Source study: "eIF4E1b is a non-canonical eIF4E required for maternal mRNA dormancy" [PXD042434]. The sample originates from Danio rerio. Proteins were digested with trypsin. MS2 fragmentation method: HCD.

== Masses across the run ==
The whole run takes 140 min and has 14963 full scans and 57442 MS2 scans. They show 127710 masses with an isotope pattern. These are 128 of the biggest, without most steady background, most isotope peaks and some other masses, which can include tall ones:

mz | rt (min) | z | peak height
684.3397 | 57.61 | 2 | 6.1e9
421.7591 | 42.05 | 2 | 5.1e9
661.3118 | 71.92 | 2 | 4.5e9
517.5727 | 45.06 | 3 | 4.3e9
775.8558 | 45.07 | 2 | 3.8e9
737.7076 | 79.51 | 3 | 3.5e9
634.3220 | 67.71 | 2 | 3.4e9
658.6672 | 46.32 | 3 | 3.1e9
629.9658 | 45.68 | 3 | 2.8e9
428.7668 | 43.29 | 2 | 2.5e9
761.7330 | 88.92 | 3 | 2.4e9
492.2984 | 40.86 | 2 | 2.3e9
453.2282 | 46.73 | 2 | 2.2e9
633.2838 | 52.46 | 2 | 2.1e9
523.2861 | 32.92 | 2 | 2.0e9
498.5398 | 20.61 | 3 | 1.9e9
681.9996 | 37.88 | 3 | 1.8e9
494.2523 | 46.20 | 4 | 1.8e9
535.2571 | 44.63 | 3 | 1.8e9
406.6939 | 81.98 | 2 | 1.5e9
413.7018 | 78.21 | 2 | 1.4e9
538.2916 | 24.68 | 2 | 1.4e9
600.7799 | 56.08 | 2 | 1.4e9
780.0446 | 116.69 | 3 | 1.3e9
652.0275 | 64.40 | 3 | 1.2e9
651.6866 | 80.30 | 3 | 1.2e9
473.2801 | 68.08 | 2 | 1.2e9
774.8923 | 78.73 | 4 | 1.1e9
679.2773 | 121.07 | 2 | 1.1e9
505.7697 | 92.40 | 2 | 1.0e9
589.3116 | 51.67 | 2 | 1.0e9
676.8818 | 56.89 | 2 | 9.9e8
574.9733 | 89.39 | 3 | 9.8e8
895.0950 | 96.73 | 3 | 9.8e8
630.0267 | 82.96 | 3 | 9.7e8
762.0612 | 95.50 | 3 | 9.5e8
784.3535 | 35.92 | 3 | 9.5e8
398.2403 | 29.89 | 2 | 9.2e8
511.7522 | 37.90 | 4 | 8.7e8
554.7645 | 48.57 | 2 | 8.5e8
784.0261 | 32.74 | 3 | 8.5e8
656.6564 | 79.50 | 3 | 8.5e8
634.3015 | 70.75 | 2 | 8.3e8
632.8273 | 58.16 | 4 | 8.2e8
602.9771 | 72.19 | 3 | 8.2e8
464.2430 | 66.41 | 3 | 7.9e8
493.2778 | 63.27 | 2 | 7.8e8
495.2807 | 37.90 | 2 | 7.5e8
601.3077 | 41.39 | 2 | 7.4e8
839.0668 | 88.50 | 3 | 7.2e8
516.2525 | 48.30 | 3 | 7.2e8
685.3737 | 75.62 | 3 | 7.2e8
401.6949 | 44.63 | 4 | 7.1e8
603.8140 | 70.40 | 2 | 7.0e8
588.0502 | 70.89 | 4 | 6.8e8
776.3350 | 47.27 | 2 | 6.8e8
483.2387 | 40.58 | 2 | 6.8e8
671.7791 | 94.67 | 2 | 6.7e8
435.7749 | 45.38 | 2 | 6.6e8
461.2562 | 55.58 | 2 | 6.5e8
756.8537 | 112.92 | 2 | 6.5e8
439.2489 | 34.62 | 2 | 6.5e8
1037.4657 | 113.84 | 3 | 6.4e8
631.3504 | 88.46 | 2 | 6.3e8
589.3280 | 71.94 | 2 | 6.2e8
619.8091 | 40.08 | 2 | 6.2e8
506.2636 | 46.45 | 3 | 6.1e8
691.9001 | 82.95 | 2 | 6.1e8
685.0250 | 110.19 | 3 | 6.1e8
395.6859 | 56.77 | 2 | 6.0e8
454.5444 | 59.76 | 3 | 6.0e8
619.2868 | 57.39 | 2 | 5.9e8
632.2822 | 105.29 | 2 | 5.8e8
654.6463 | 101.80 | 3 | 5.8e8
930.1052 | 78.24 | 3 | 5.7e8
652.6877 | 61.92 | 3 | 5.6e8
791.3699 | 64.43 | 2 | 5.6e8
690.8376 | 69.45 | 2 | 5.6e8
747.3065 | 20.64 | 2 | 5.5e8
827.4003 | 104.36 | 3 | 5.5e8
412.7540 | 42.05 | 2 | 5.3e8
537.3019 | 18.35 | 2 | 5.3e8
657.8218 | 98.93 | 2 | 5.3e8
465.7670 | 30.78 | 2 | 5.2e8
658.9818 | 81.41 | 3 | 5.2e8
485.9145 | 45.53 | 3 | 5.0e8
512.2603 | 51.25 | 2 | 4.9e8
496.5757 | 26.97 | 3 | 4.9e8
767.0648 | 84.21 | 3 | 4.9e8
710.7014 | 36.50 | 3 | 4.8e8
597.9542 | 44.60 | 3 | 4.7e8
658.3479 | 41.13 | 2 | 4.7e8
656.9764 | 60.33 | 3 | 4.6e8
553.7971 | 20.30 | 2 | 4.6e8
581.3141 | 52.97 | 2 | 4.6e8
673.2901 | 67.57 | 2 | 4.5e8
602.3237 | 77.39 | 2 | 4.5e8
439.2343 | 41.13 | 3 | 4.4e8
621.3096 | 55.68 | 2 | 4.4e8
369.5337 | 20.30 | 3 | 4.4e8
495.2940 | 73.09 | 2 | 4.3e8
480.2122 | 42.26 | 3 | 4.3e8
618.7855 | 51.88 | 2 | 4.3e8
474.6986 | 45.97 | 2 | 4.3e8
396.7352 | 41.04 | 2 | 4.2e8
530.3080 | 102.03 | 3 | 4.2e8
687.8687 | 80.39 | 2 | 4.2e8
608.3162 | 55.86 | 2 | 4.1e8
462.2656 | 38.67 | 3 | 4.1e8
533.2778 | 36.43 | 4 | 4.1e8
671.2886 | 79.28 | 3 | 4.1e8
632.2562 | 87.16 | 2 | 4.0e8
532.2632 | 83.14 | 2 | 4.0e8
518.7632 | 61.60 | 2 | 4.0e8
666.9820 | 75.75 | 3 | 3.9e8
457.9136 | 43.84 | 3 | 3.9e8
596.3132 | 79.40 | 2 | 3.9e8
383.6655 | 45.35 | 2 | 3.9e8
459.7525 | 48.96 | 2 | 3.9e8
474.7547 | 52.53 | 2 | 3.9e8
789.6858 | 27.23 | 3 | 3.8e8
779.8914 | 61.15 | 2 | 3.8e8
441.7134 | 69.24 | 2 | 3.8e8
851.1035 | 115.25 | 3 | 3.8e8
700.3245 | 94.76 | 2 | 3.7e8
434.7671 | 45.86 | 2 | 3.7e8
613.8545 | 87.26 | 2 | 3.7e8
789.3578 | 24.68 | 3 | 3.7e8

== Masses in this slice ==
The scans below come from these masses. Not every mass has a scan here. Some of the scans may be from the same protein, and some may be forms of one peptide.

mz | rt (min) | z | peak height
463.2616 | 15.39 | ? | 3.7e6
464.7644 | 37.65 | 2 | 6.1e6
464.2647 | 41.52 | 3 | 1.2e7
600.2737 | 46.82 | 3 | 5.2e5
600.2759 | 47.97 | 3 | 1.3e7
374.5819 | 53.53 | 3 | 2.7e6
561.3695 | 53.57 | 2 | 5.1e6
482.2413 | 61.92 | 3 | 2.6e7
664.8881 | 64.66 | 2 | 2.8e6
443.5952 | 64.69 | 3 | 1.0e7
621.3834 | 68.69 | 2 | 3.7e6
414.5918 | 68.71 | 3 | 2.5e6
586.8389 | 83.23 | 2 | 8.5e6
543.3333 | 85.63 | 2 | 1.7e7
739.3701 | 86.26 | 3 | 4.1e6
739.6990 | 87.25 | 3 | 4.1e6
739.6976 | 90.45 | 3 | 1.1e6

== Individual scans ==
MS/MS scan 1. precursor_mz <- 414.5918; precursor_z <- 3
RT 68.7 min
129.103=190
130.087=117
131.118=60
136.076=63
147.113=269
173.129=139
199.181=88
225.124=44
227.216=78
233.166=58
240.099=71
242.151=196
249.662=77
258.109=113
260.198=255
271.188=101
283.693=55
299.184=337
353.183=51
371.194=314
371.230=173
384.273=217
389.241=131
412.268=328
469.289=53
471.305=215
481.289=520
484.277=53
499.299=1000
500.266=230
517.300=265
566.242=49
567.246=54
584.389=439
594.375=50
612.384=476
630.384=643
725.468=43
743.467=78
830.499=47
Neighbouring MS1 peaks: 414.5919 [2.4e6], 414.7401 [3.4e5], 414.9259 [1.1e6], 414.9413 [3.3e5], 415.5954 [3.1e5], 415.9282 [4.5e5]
Match: RAALSILQELK 99%
Assigned peaks:
499.299  b5+
630.384  y5+
481.289  b5-H2O+
612.384  b6+
584.389  a6+
299.184  b3+
412.268  b4+
371.194  int LQE
147.113  y1+
517.300  y4+
260.198  y2+
384.273  a4+
471.305  a5+
242.151  int LQ
129.103  y1-H2O+
371.230  y3-H2O+
389.241  y3+
130.087  y1-NH3+
258.109  int QE
271.188  a3+
743.467  y6+
240.099  int QE-H2O
484.277  int ILQE
353.183  int LQE-H2O
594.375  b6-H2O+
830.499  y7+
725.468  b7+

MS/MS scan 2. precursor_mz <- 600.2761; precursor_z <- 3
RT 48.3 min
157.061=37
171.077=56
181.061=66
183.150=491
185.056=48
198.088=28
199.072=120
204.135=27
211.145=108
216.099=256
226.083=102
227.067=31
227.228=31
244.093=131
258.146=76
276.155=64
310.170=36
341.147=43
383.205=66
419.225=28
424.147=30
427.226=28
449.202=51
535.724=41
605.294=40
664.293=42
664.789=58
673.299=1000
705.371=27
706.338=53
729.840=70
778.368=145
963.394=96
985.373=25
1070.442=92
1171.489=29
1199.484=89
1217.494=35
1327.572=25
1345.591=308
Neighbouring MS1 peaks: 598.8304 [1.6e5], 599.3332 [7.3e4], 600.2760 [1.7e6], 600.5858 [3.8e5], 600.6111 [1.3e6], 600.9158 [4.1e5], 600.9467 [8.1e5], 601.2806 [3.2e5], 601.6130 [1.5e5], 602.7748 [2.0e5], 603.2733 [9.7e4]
Match: NEPIPERPPQC[+45.9877]SEEK 90%
Assigned peaks:
673.299  y11++
183.150  int PI-CO
1345.591  y11+
216.099  a2+
778.368  y13++
244.093  b2+
211.145  int PI
226.083  b2-H2O+
963.394  y8+
258.146  y2-H2O+
729.840  y12++
383.205  int PER
276.155  y2+
664.789  y11-NH3++
341.147  b3+
664.293  y11-H2O++
227.067  b2-NH3+
705.371  int PERPPQ
1327.572  y11-H2O+

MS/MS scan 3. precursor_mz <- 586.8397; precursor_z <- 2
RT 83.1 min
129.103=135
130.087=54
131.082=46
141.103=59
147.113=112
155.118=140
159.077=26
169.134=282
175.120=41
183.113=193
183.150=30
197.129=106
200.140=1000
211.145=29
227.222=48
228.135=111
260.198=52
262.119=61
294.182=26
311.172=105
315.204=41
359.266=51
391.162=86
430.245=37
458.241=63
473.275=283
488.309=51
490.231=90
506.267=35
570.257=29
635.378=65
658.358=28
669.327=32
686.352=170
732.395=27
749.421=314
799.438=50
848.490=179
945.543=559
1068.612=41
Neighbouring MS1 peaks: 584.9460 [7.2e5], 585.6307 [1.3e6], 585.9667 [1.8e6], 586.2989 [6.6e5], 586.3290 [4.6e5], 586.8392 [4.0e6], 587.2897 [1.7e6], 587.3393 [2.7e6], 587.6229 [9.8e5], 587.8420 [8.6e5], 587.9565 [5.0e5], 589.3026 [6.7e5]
Match: NLPVNFEVLK 99%
Assigned peaks:
200.140  a2+
945.543  y8+
749.421  y6+
473.275  y8++
169.134  int PV-CO
848.490  y7+
686.352  int PVNFEV
129.103  y1-H2O+
147.113  y1+
228.135  b2+
197.129  int PV
311.172  int PVN
490.231  int VNFE
391.162  int NFE
635.378  y5+
458.241  int PVNF
262.119  int NF
130.087  y1-NH3+
260.198  y2+
488.309  y4+
359.266  y3+
183.150  int LP-CO
211.145  int LP
732.395  y6-NH3+

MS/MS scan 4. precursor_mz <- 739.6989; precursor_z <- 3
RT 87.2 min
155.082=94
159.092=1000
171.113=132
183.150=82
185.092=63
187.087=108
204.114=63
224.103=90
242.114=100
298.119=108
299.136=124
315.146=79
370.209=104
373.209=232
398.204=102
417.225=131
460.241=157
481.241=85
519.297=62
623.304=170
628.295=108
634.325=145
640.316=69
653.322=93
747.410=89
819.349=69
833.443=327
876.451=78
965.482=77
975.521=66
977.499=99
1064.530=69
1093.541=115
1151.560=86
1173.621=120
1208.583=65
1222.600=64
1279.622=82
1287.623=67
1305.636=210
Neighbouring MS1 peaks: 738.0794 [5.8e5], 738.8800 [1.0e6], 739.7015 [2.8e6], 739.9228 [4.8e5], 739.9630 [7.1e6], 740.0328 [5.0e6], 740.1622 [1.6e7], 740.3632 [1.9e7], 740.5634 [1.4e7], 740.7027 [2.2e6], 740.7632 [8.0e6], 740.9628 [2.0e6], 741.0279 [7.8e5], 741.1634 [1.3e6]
Match: ADSNSNPGSITPTVELN(+0.98)GLAMK 90%
Assigned peaks:
634.325  y6+
1173.621  y11+
747.410  y7+
876.451  y8+
975.521  y9+
519.297  y5+

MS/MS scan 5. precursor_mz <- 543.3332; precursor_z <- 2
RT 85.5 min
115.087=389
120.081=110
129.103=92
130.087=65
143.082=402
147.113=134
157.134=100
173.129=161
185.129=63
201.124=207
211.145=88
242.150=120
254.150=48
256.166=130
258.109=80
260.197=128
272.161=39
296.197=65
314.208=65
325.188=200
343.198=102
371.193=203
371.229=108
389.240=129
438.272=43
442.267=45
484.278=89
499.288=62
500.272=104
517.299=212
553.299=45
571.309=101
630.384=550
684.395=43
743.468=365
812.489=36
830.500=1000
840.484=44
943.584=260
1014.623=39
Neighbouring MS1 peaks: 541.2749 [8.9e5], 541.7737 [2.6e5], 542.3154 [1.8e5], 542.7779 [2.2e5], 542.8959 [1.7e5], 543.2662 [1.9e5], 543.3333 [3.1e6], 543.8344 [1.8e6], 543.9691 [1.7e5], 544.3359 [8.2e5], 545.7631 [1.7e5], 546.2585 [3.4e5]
Compared with scan 1, the neutral mass is about 156.10 Da lighter. Shared peaks include scan 1's y1+, y2+, y3+, y4+, y5+, y6+ and y7+. Moved by the same mass: scan 1's b3+ to 143.082 (b2+ here), b4+ to 256.166 (b3+ here), b5+ to 343.198 (b4+ here).
Match: AALSILQELK 99%
Assigned peaks:
830.500  y7+
630.384  y5+
143.082  b2+
115.087  a2+
743.468  y6+
943.584  y8+
517.299  y4+
201.124  int LS
371.193  int LQE
325.188  b4-H2O+
173.129  int LS-CO
147.113  y1+
256.166  b3+
389.240  y3+
260.197  y2+
242.150  int LQ
371.229  y3-H2O+
500.272  y4-NH3+
343.198  b4+
157.134  int AL-CO
129.103  y1-H2O+
484.278  int ILQE
258.109  int QE
130.087  y1-NH3+
296.197  int LSI-H2O
314.208  int LSI
185.129  int AL
499.288  y4-H2O+
254.150  int ALS-H2O
442.267  int SILQ
438.272  b5-H2O+
272.161  int ALS
1014.623  y9+
812.489  y7-H2O+

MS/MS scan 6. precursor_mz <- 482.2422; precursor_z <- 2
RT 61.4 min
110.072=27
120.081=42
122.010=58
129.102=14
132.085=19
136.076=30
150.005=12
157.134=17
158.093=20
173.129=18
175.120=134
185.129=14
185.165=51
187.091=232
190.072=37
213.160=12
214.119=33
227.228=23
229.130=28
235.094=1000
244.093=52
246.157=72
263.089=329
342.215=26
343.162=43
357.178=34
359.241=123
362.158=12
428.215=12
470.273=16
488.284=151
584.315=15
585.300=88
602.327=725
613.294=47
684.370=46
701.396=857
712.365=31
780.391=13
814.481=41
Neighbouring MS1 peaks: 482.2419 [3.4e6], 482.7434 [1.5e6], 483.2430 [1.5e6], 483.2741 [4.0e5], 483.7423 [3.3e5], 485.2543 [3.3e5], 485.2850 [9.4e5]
Match: C[+45.9877]LVNELAR 90%
Assigned peaks:
235.094  a2+
701.396  y6+
602.327  y5+
263.089  b2+
488.284  y4+
175.120  y1+
359.241  y3+
585.300  y5-NH3+
246.157  y2+
122.010  a1+
244.093  int NE
185.165  int LV-CO
684.370  y6-NH3+
343.162  int VNE
814.481  y7+
357.178  int NEL
214.119  int VN
229.130  y2-NH3+
342.215  y3-NH3+
158.093  y1-NH3+
157.134  int LA-CO
470.273  y4-H2O+
584.315  y5-H2O+
185.129  int LA
362.158  b3+
428.215  int NELA
213.160  int LV

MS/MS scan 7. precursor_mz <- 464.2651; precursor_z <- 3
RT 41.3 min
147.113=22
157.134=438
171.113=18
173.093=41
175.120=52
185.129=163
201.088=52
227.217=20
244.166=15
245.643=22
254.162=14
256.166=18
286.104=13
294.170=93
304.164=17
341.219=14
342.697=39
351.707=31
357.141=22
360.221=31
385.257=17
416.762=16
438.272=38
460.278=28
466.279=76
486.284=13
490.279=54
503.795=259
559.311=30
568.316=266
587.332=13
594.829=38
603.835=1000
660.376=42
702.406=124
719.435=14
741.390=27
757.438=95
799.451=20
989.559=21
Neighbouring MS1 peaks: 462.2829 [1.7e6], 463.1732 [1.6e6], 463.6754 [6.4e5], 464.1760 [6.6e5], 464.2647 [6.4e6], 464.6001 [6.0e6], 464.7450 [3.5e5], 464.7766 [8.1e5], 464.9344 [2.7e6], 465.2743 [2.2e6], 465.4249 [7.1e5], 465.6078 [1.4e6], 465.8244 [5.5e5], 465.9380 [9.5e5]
Match: ALAESSLPRPPPR 99%
Assigned peaks:
603.835  y11++
157.134  a2+
568.316  y10++
503.795  y9++
185.129  b2+
702.406  y6-NH3+
466.279  y4+
201.088  int AE
175.120  y1+
660.376  y12++
173.093  int AE-CO
594.829  y11-H2O++
360.221  y6++
351.707  y6-NH3++
559.311  y10-H2O++
460.278  y8++
989.559  y9-NH3+
256.166  b3+
416.762  y7++
254.162  y2-H2O+
719.435  y6+

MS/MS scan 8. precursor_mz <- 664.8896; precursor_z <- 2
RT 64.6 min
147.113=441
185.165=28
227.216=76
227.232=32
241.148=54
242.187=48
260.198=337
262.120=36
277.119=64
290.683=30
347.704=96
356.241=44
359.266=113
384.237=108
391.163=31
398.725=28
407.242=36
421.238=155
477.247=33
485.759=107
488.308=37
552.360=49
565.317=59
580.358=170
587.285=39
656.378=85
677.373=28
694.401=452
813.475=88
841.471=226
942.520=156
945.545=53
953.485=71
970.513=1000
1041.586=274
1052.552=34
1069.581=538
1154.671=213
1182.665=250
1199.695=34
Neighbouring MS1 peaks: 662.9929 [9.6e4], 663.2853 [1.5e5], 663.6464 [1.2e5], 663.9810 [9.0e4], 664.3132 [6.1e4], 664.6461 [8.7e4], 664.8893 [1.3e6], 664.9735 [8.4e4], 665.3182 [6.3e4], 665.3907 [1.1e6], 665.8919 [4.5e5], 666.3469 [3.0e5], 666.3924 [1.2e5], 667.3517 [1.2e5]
Compared with scan 3, the neutral mass is about 156.10 Da heavier. Shared peaks include that scan's y1+, y2+, y3+, y4+ and y8+. Shifted by that mass: scan 3's b2+ to 384.237 (b3+ here).
Match: RNLPVNFEVLK 99%
Assigned peaks:
970.513  b8+
1069.581  b9+
694.401  b6+
147.113  y1+
260.198  y2+
1041.586  a9+
1182.665  b10+
841.471  b7+
1154.671  a10+
580.358  b5+
942.520  a8+
421.238  b7++
359.266  y3+
384.237  b3+
485.759  b8++
347.704  b6++
813.475  a7+
656.378  prec-NH3++
953.485  b8-NH3+
277.119  int FE
945.545  y8+
552.360  a5+
242.187  y2-H2O+
356.241  a3+
587.285  int PVNFE
488.308  y4+
262.120  int NF
1052.552  b9-NH3+
477.247  b8-NH3++
391.163  int NFE
290.683  b5++
677.373  b6-NH3+

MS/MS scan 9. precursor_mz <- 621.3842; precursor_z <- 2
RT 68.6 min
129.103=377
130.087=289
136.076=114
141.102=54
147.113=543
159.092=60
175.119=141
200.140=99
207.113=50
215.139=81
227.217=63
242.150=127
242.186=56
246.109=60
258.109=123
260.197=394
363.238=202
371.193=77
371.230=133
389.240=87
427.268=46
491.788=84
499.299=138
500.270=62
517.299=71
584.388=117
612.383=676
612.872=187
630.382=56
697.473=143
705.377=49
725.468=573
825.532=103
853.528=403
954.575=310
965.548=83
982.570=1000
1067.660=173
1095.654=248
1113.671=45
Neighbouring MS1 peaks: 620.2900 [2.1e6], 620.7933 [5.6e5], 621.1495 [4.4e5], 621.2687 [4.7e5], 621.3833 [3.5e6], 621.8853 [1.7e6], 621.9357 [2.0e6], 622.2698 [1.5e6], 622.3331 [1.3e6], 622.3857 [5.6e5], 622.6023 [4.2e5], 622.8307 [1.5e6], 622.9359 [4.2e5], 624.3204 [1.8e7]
Same neutral mass as scan 1, in a different charge state and at about the same time. Recurring here: that scan's b5+, b6+, b7+, y1+, y2+, y3+, y4+ and y5+.
Match: RAALSILQELK 99%
Assigned peaks:
982.570  b9+
612.383  b6+
725.468  b7+
147.113  y1+
853.528  b8+
260.197  y2+
129.103  y1-H2O+
954.575  a9+
130.087  y1-NH3+
1095.654  b10+
363.238  b7++
612.872  prec-NH3++
1067.660  a10+
697.473  a7+
499.299  b5+
371.230  y3-H2O+
242.150  int LQ
258.109  int QE
584.388  a6+
825.532  a8+
389.240  y3+
491.788  b9++
965.548  b9-NH3+
371.193  int LQE
517.299  y4+
500.270  y4-NH3+
242.186  y2-H2O+
630.382  y5+
427.268  b8++

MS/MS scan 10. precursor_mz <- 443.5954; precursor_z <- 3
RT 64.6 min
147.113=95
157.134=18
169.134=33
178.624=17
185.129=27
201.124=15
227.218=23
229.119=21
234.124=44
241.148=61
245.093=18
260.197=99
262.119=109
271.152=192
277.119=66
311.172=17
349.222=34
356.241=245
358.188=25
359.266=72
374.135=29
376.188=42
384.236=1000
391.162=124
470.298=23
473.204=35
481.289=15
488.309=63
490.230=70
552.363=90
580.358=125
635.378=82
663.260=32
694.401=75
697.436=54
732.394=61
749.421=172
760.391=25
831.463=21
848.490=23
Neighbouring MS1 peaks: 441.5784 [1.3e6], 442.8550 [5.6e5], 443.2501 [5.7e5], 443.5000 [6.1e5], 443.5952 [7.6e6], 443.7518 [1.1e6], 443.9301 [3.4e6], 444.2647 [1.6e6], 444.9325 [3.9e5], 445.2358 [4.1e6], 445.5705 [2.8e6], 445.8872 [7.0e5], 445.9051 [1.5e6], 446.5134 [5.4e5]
Same neutral mass as scan 8, at another charge and at about the same time. Shared peaks include scan 8's b3+, b5+, b6+, y1+, y2+, y3+ and y4+.
Match: RNLPVNFEVLK 99%
Assigned peaks:
384.236  b3+
356.241  a3+
271.152  b2+
749.421  y6+
580.358  b5+
391.162  int NFE
262.119  int NF
260.197  y2+
147.113  y1+
552.363  a5+
635.378  y5+
694.401  b6+
359.266  y3+
490.230  int VNFE
277.119  int FE
488.309  y4+
241.148  b4++
732.394  y6-NH3+
234.124  int NF-CO
376.188  int FEV
848.490  y7+
470.298  y4-H2O+
831.463  y7-NH3+
229.119  int EV
311.172  int PVN
481.289  b4+
201.124  int EV-CO

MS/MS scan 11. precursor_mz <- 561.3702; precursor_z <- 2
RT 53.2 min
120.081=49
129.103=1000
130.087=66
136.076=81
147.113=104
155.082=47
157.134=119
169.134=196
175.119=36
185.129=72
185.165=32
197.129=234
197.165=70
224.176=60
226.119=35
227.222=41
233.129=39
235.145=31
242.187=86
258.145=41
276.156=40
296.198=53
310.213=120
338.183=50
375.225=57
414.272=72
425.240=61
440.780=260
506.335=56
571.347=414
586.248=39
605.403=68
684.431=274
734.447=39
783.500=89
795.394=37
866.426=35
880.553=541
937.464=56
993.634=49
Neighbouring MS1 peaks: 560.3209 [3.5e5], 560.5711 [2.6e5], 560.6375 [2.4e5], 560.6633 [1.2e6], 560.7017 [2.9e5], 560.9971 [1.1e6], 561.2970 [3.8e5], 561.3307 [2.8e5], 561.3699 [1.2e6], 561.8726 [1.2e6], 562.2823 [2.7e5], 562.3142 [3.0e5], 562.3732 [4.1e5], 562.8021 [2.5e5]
Match: KLPVLPVVEK 99%
Assigned peaks:
129.103  y1-H2O+
880.553  y8+
571.347  y5+
684.431  y6+
440.780  y8++
197.129  int PV
169.134  int PV-CO
310.213  int LPV
147.113  y1+
783.500  y7+
242.187  b2+
605.403  int PVLPVV
130.087  y1-NH3+
425.240  int PVVE
224.176  b2-H2O+
375.225  y3+
506.335  int PVLPV
296.198  int PVV
993.634  y9+
258.145  y2-H2O+
276.156  y2+

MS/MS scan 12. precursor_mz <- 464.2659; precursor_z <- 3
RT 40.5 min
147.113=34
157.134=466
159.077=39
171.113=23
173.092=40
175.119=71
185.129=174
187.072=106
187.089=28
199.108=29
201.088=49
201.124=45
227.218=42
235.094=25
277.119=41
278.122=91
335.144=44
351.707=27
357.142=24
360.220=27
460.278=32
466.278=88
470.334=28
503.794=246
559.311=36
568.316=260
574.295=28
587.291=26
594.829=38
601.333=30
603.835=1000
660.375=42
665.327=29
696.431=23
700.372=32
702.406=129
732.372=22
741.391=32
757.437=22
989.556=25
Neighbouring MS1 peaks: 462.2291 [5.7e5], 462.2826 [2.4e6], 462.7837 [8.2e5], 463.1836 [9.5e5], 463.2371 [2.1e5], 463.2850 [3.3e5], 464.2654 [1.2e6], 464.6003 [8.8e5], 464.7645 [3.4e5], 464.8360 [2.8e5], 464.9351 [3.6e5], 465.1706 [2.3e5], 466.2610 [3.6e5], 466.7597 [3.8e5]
Same precursor as scan 7. Recurring here: that scan's y1+, y4+, y6++, y8++, y9++, y10++, y11++ and y12++.
Match: ALAESSLPRPPPR 99%
Assigned peaks:
603.835  y11++
157.134  a2+
568.316  y10++
503.794  y9++
185.129  b2+
702.406  y6-NH3+
466.278  y4+
175.119  y1+
201.088  int AE
201.124  int SL
660.375  y12++
173.092  int AE-CO
594.829  y11-H2O++
559.311  y10-H2O++
460.278  y8++
360.220  y6++
351.707  y6-NH3++
989.556  y9-NH3+

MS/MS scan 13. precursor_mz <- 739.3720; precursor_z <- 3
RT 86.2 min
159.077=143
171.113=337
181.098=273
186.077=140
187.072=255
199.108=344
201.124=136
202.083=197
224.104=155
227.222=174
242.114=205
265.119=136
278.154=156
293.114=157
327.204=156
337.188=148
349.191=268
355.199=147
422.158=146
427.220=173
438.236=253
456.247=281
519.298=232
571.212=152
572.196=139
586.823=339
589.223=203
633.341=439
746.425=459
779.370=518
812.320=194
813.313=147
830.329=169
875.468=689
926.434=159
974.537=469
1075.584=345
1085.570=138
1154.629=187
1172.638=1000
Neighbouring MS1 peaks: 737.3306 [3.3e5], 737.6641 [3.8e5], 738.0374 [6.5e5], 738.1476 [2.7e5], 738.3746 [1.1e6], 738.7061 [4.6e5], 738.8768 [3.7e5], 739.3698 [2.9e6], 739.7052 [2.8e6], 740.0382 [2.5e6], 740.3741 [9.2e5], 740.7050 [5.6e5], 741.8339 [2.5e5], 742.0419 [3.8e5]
Compared with scan 4, the neutral mass is about 0.98 Da lighter. Shared peaks include that scan's y5+. Moved by the same mass: scan 4's y6+ to 633.341, y7+ to 746.425, y8+ to 875.468, y9+ to 974.537, y11+ to 1172.638.
Match: ADSNSNPGSITPTVELNGLAMK 99%
Assigned peaks:
1172.638  y11+
875.468  y8+
974.537  y9+
746.425  y7+
633.341  y6+
1075.584  y10+
199.108  int TP
586.823  y11++
171.113  int GL
456.247  int VELN
181.098  int TP-H2O
349.191  y3+
187.072  b2+
438.236  y8++
519.298  y5+
242.114  int PGS
589.223  b6+
202.083  int SN
812.320  b9-H2O+
1154.629  y11-H2O+
427.220  int PTVE
830.329  b9+
278.154  y2+
224.104  int PGS-H2O
571.212  b6-H2O+
355.199  int PGSI
159.077  a2+
572.196  b6-NH3+
201.124  int SI

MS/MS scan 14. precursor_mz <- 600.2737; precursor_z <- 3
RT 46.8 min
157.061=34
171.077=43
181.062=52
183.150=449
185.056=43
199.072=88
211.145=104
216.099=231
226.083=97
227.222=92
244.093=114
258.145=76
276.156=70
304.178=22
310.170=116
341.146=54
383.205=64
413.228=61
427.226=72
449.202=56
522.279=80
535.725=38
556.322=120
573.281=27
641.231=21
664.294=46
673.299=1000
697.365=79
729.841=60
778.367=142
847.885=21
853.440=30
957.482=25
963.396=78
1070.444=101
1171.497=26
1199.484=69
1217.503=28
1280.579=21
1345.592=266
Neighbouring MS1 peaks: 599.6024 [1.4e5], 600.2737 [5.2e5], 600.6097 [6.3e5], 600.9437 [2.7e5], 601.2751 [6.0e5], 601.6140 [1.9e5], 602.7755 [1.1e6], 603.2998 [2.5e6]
The same precursor as scan 2, but 2 min earlier. Recurring here: that scan's b2+, b3+, y2+, y8+, y11+, y11++, y12++ and y13++.
Match: NEPIPERPPQC[+45.9877]SEEK 90%
Assigned peaks:
673.299  y11++
183.150  int PI-CO
1345.592  y11+
216.099  a2+
778.367  y13++
244.093  b2+
211.145  int PI
226.083  b2-H2O+
963.396  y8+
258.145  y2-H2O+
276.156  y2+
383.205  int PER
729.841  y12++
341.146  b3+
664.294  y11-H2O++
641.231  y5+

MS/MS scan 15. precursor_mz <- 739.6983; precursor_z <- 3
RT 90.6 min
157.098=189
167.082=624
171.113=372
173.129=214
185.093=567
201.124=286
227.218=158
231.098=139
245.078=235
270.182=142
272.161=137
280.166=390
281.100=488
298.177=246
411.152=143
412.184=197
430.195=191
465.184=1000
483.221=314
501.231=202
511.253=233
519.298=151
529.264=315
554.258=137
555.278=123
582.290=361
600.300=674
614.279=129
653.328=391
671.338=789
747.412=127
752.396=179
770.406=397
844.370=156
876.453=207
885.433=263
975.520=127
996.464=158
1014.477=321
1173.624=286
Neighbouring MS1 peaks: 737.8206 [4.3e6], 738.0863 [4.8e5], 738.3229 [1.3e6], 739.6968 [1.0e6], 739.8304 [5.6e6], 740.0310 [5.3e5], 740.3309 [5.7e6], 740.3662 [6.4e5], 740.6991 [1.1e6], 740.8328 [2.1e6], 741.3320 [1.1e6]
The same precursor as scan 4, but 3 min later. Recurring here: that scan's y5+, y7+, y8+, y9+ and y11+.
Match: ADSNSNPGSITPTVELN(+0.98)GLAMK 60%
Assigned peaks:
1173.624  y11+
876.453  y8+
519.298  y5+
747.412  y7+
975.520  y9+

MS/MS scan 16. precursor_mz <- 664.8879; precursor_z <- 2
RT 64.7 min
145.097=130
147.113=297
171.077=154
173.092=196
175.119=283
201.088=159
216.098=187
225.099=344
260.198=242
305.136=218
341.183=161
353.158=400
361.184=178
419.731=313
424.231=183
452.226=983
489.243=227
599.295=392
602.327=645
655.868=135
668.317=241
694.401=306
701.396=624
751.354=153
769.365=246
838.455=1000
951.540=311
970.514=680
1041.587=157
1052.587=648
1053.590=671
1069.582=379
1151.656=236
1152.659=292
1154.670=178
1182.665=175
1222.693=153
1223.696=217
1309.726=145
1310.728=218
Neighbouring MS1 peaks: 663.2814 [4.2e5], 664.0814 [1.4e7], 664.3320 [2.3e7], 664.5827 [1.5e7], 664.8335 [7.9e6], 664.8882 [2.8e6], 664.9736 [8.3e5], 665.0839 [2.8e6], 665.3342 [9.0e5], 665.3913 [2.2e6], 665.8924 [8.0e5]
Same neutral mass as scan 10, in a different charge state and at about the same time. Recurring here: that scan's b6+, y1+ and y2+.
Match: RNLPVNFEVLK 90%
Assigned peaks:
970.514  b8+
1069.582  b9+
694.401  b6+
147.113  y1+
260.198  y2+
1154.670  y10-H2O+
1182.665  b10+
1041.587  a9+

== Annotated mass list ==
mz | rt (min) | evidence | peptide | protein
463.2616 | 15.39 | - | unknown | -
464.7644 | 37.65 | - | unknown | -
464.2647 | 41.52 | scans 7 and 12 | ALAESSLPRPPPR | stau2
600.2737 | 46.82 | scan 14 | NEPIPERPPQC[+45.9877]SEEK | stau2
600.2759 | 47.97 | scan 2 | NEPIPERPPQC[+45.9877]SEEK | stau2
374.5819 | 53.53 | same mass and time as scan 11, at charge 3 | KLPVLPVVEK | stau2
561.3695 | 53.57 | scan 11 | KLPVLPVVEK | stau2
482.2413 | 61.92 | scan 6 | C[+45.9877]LVNELAR | stau2
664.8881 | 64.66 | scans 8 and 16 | RNLPVNFEVLK | stau2
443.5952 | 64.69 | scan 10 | RNLPVNFEVLK | stau2
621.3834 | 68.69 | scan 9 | RAALSILQELK | stau2
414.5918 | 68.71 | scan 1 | RAALSILQELK | stau2
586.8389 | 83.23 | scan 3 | NLPVNFEVLK | stau2
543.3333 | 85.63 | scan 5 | AALSILQELK | stau2
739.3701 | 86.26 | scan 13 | ADSNSNPGSITPTVELNGLAMK | stau2
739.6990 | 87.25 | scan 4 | ADSNSNPGSITPTVELN(+0.98)GLAMK | stau2
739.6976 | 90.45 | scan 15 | ADSNSNPGSITPTVELN(+0.98)GLAMK (uncertain) | stau2, if the peptide is right

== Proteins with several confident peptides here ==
- Scans 1, 2, 3, 4, 5, 6, 7, 8, 9, 10, 11, 12, 13, 14 and 16: 9 peptides of Double-stranded RNA-binding protein Staufen homolog 2 (stau2, Q7ZW47). These scans cover residues 11-18, 69-81, 85-106, 181-195, 219-229 and 263-283 of its 606 residues. Scan 15 may belong here too.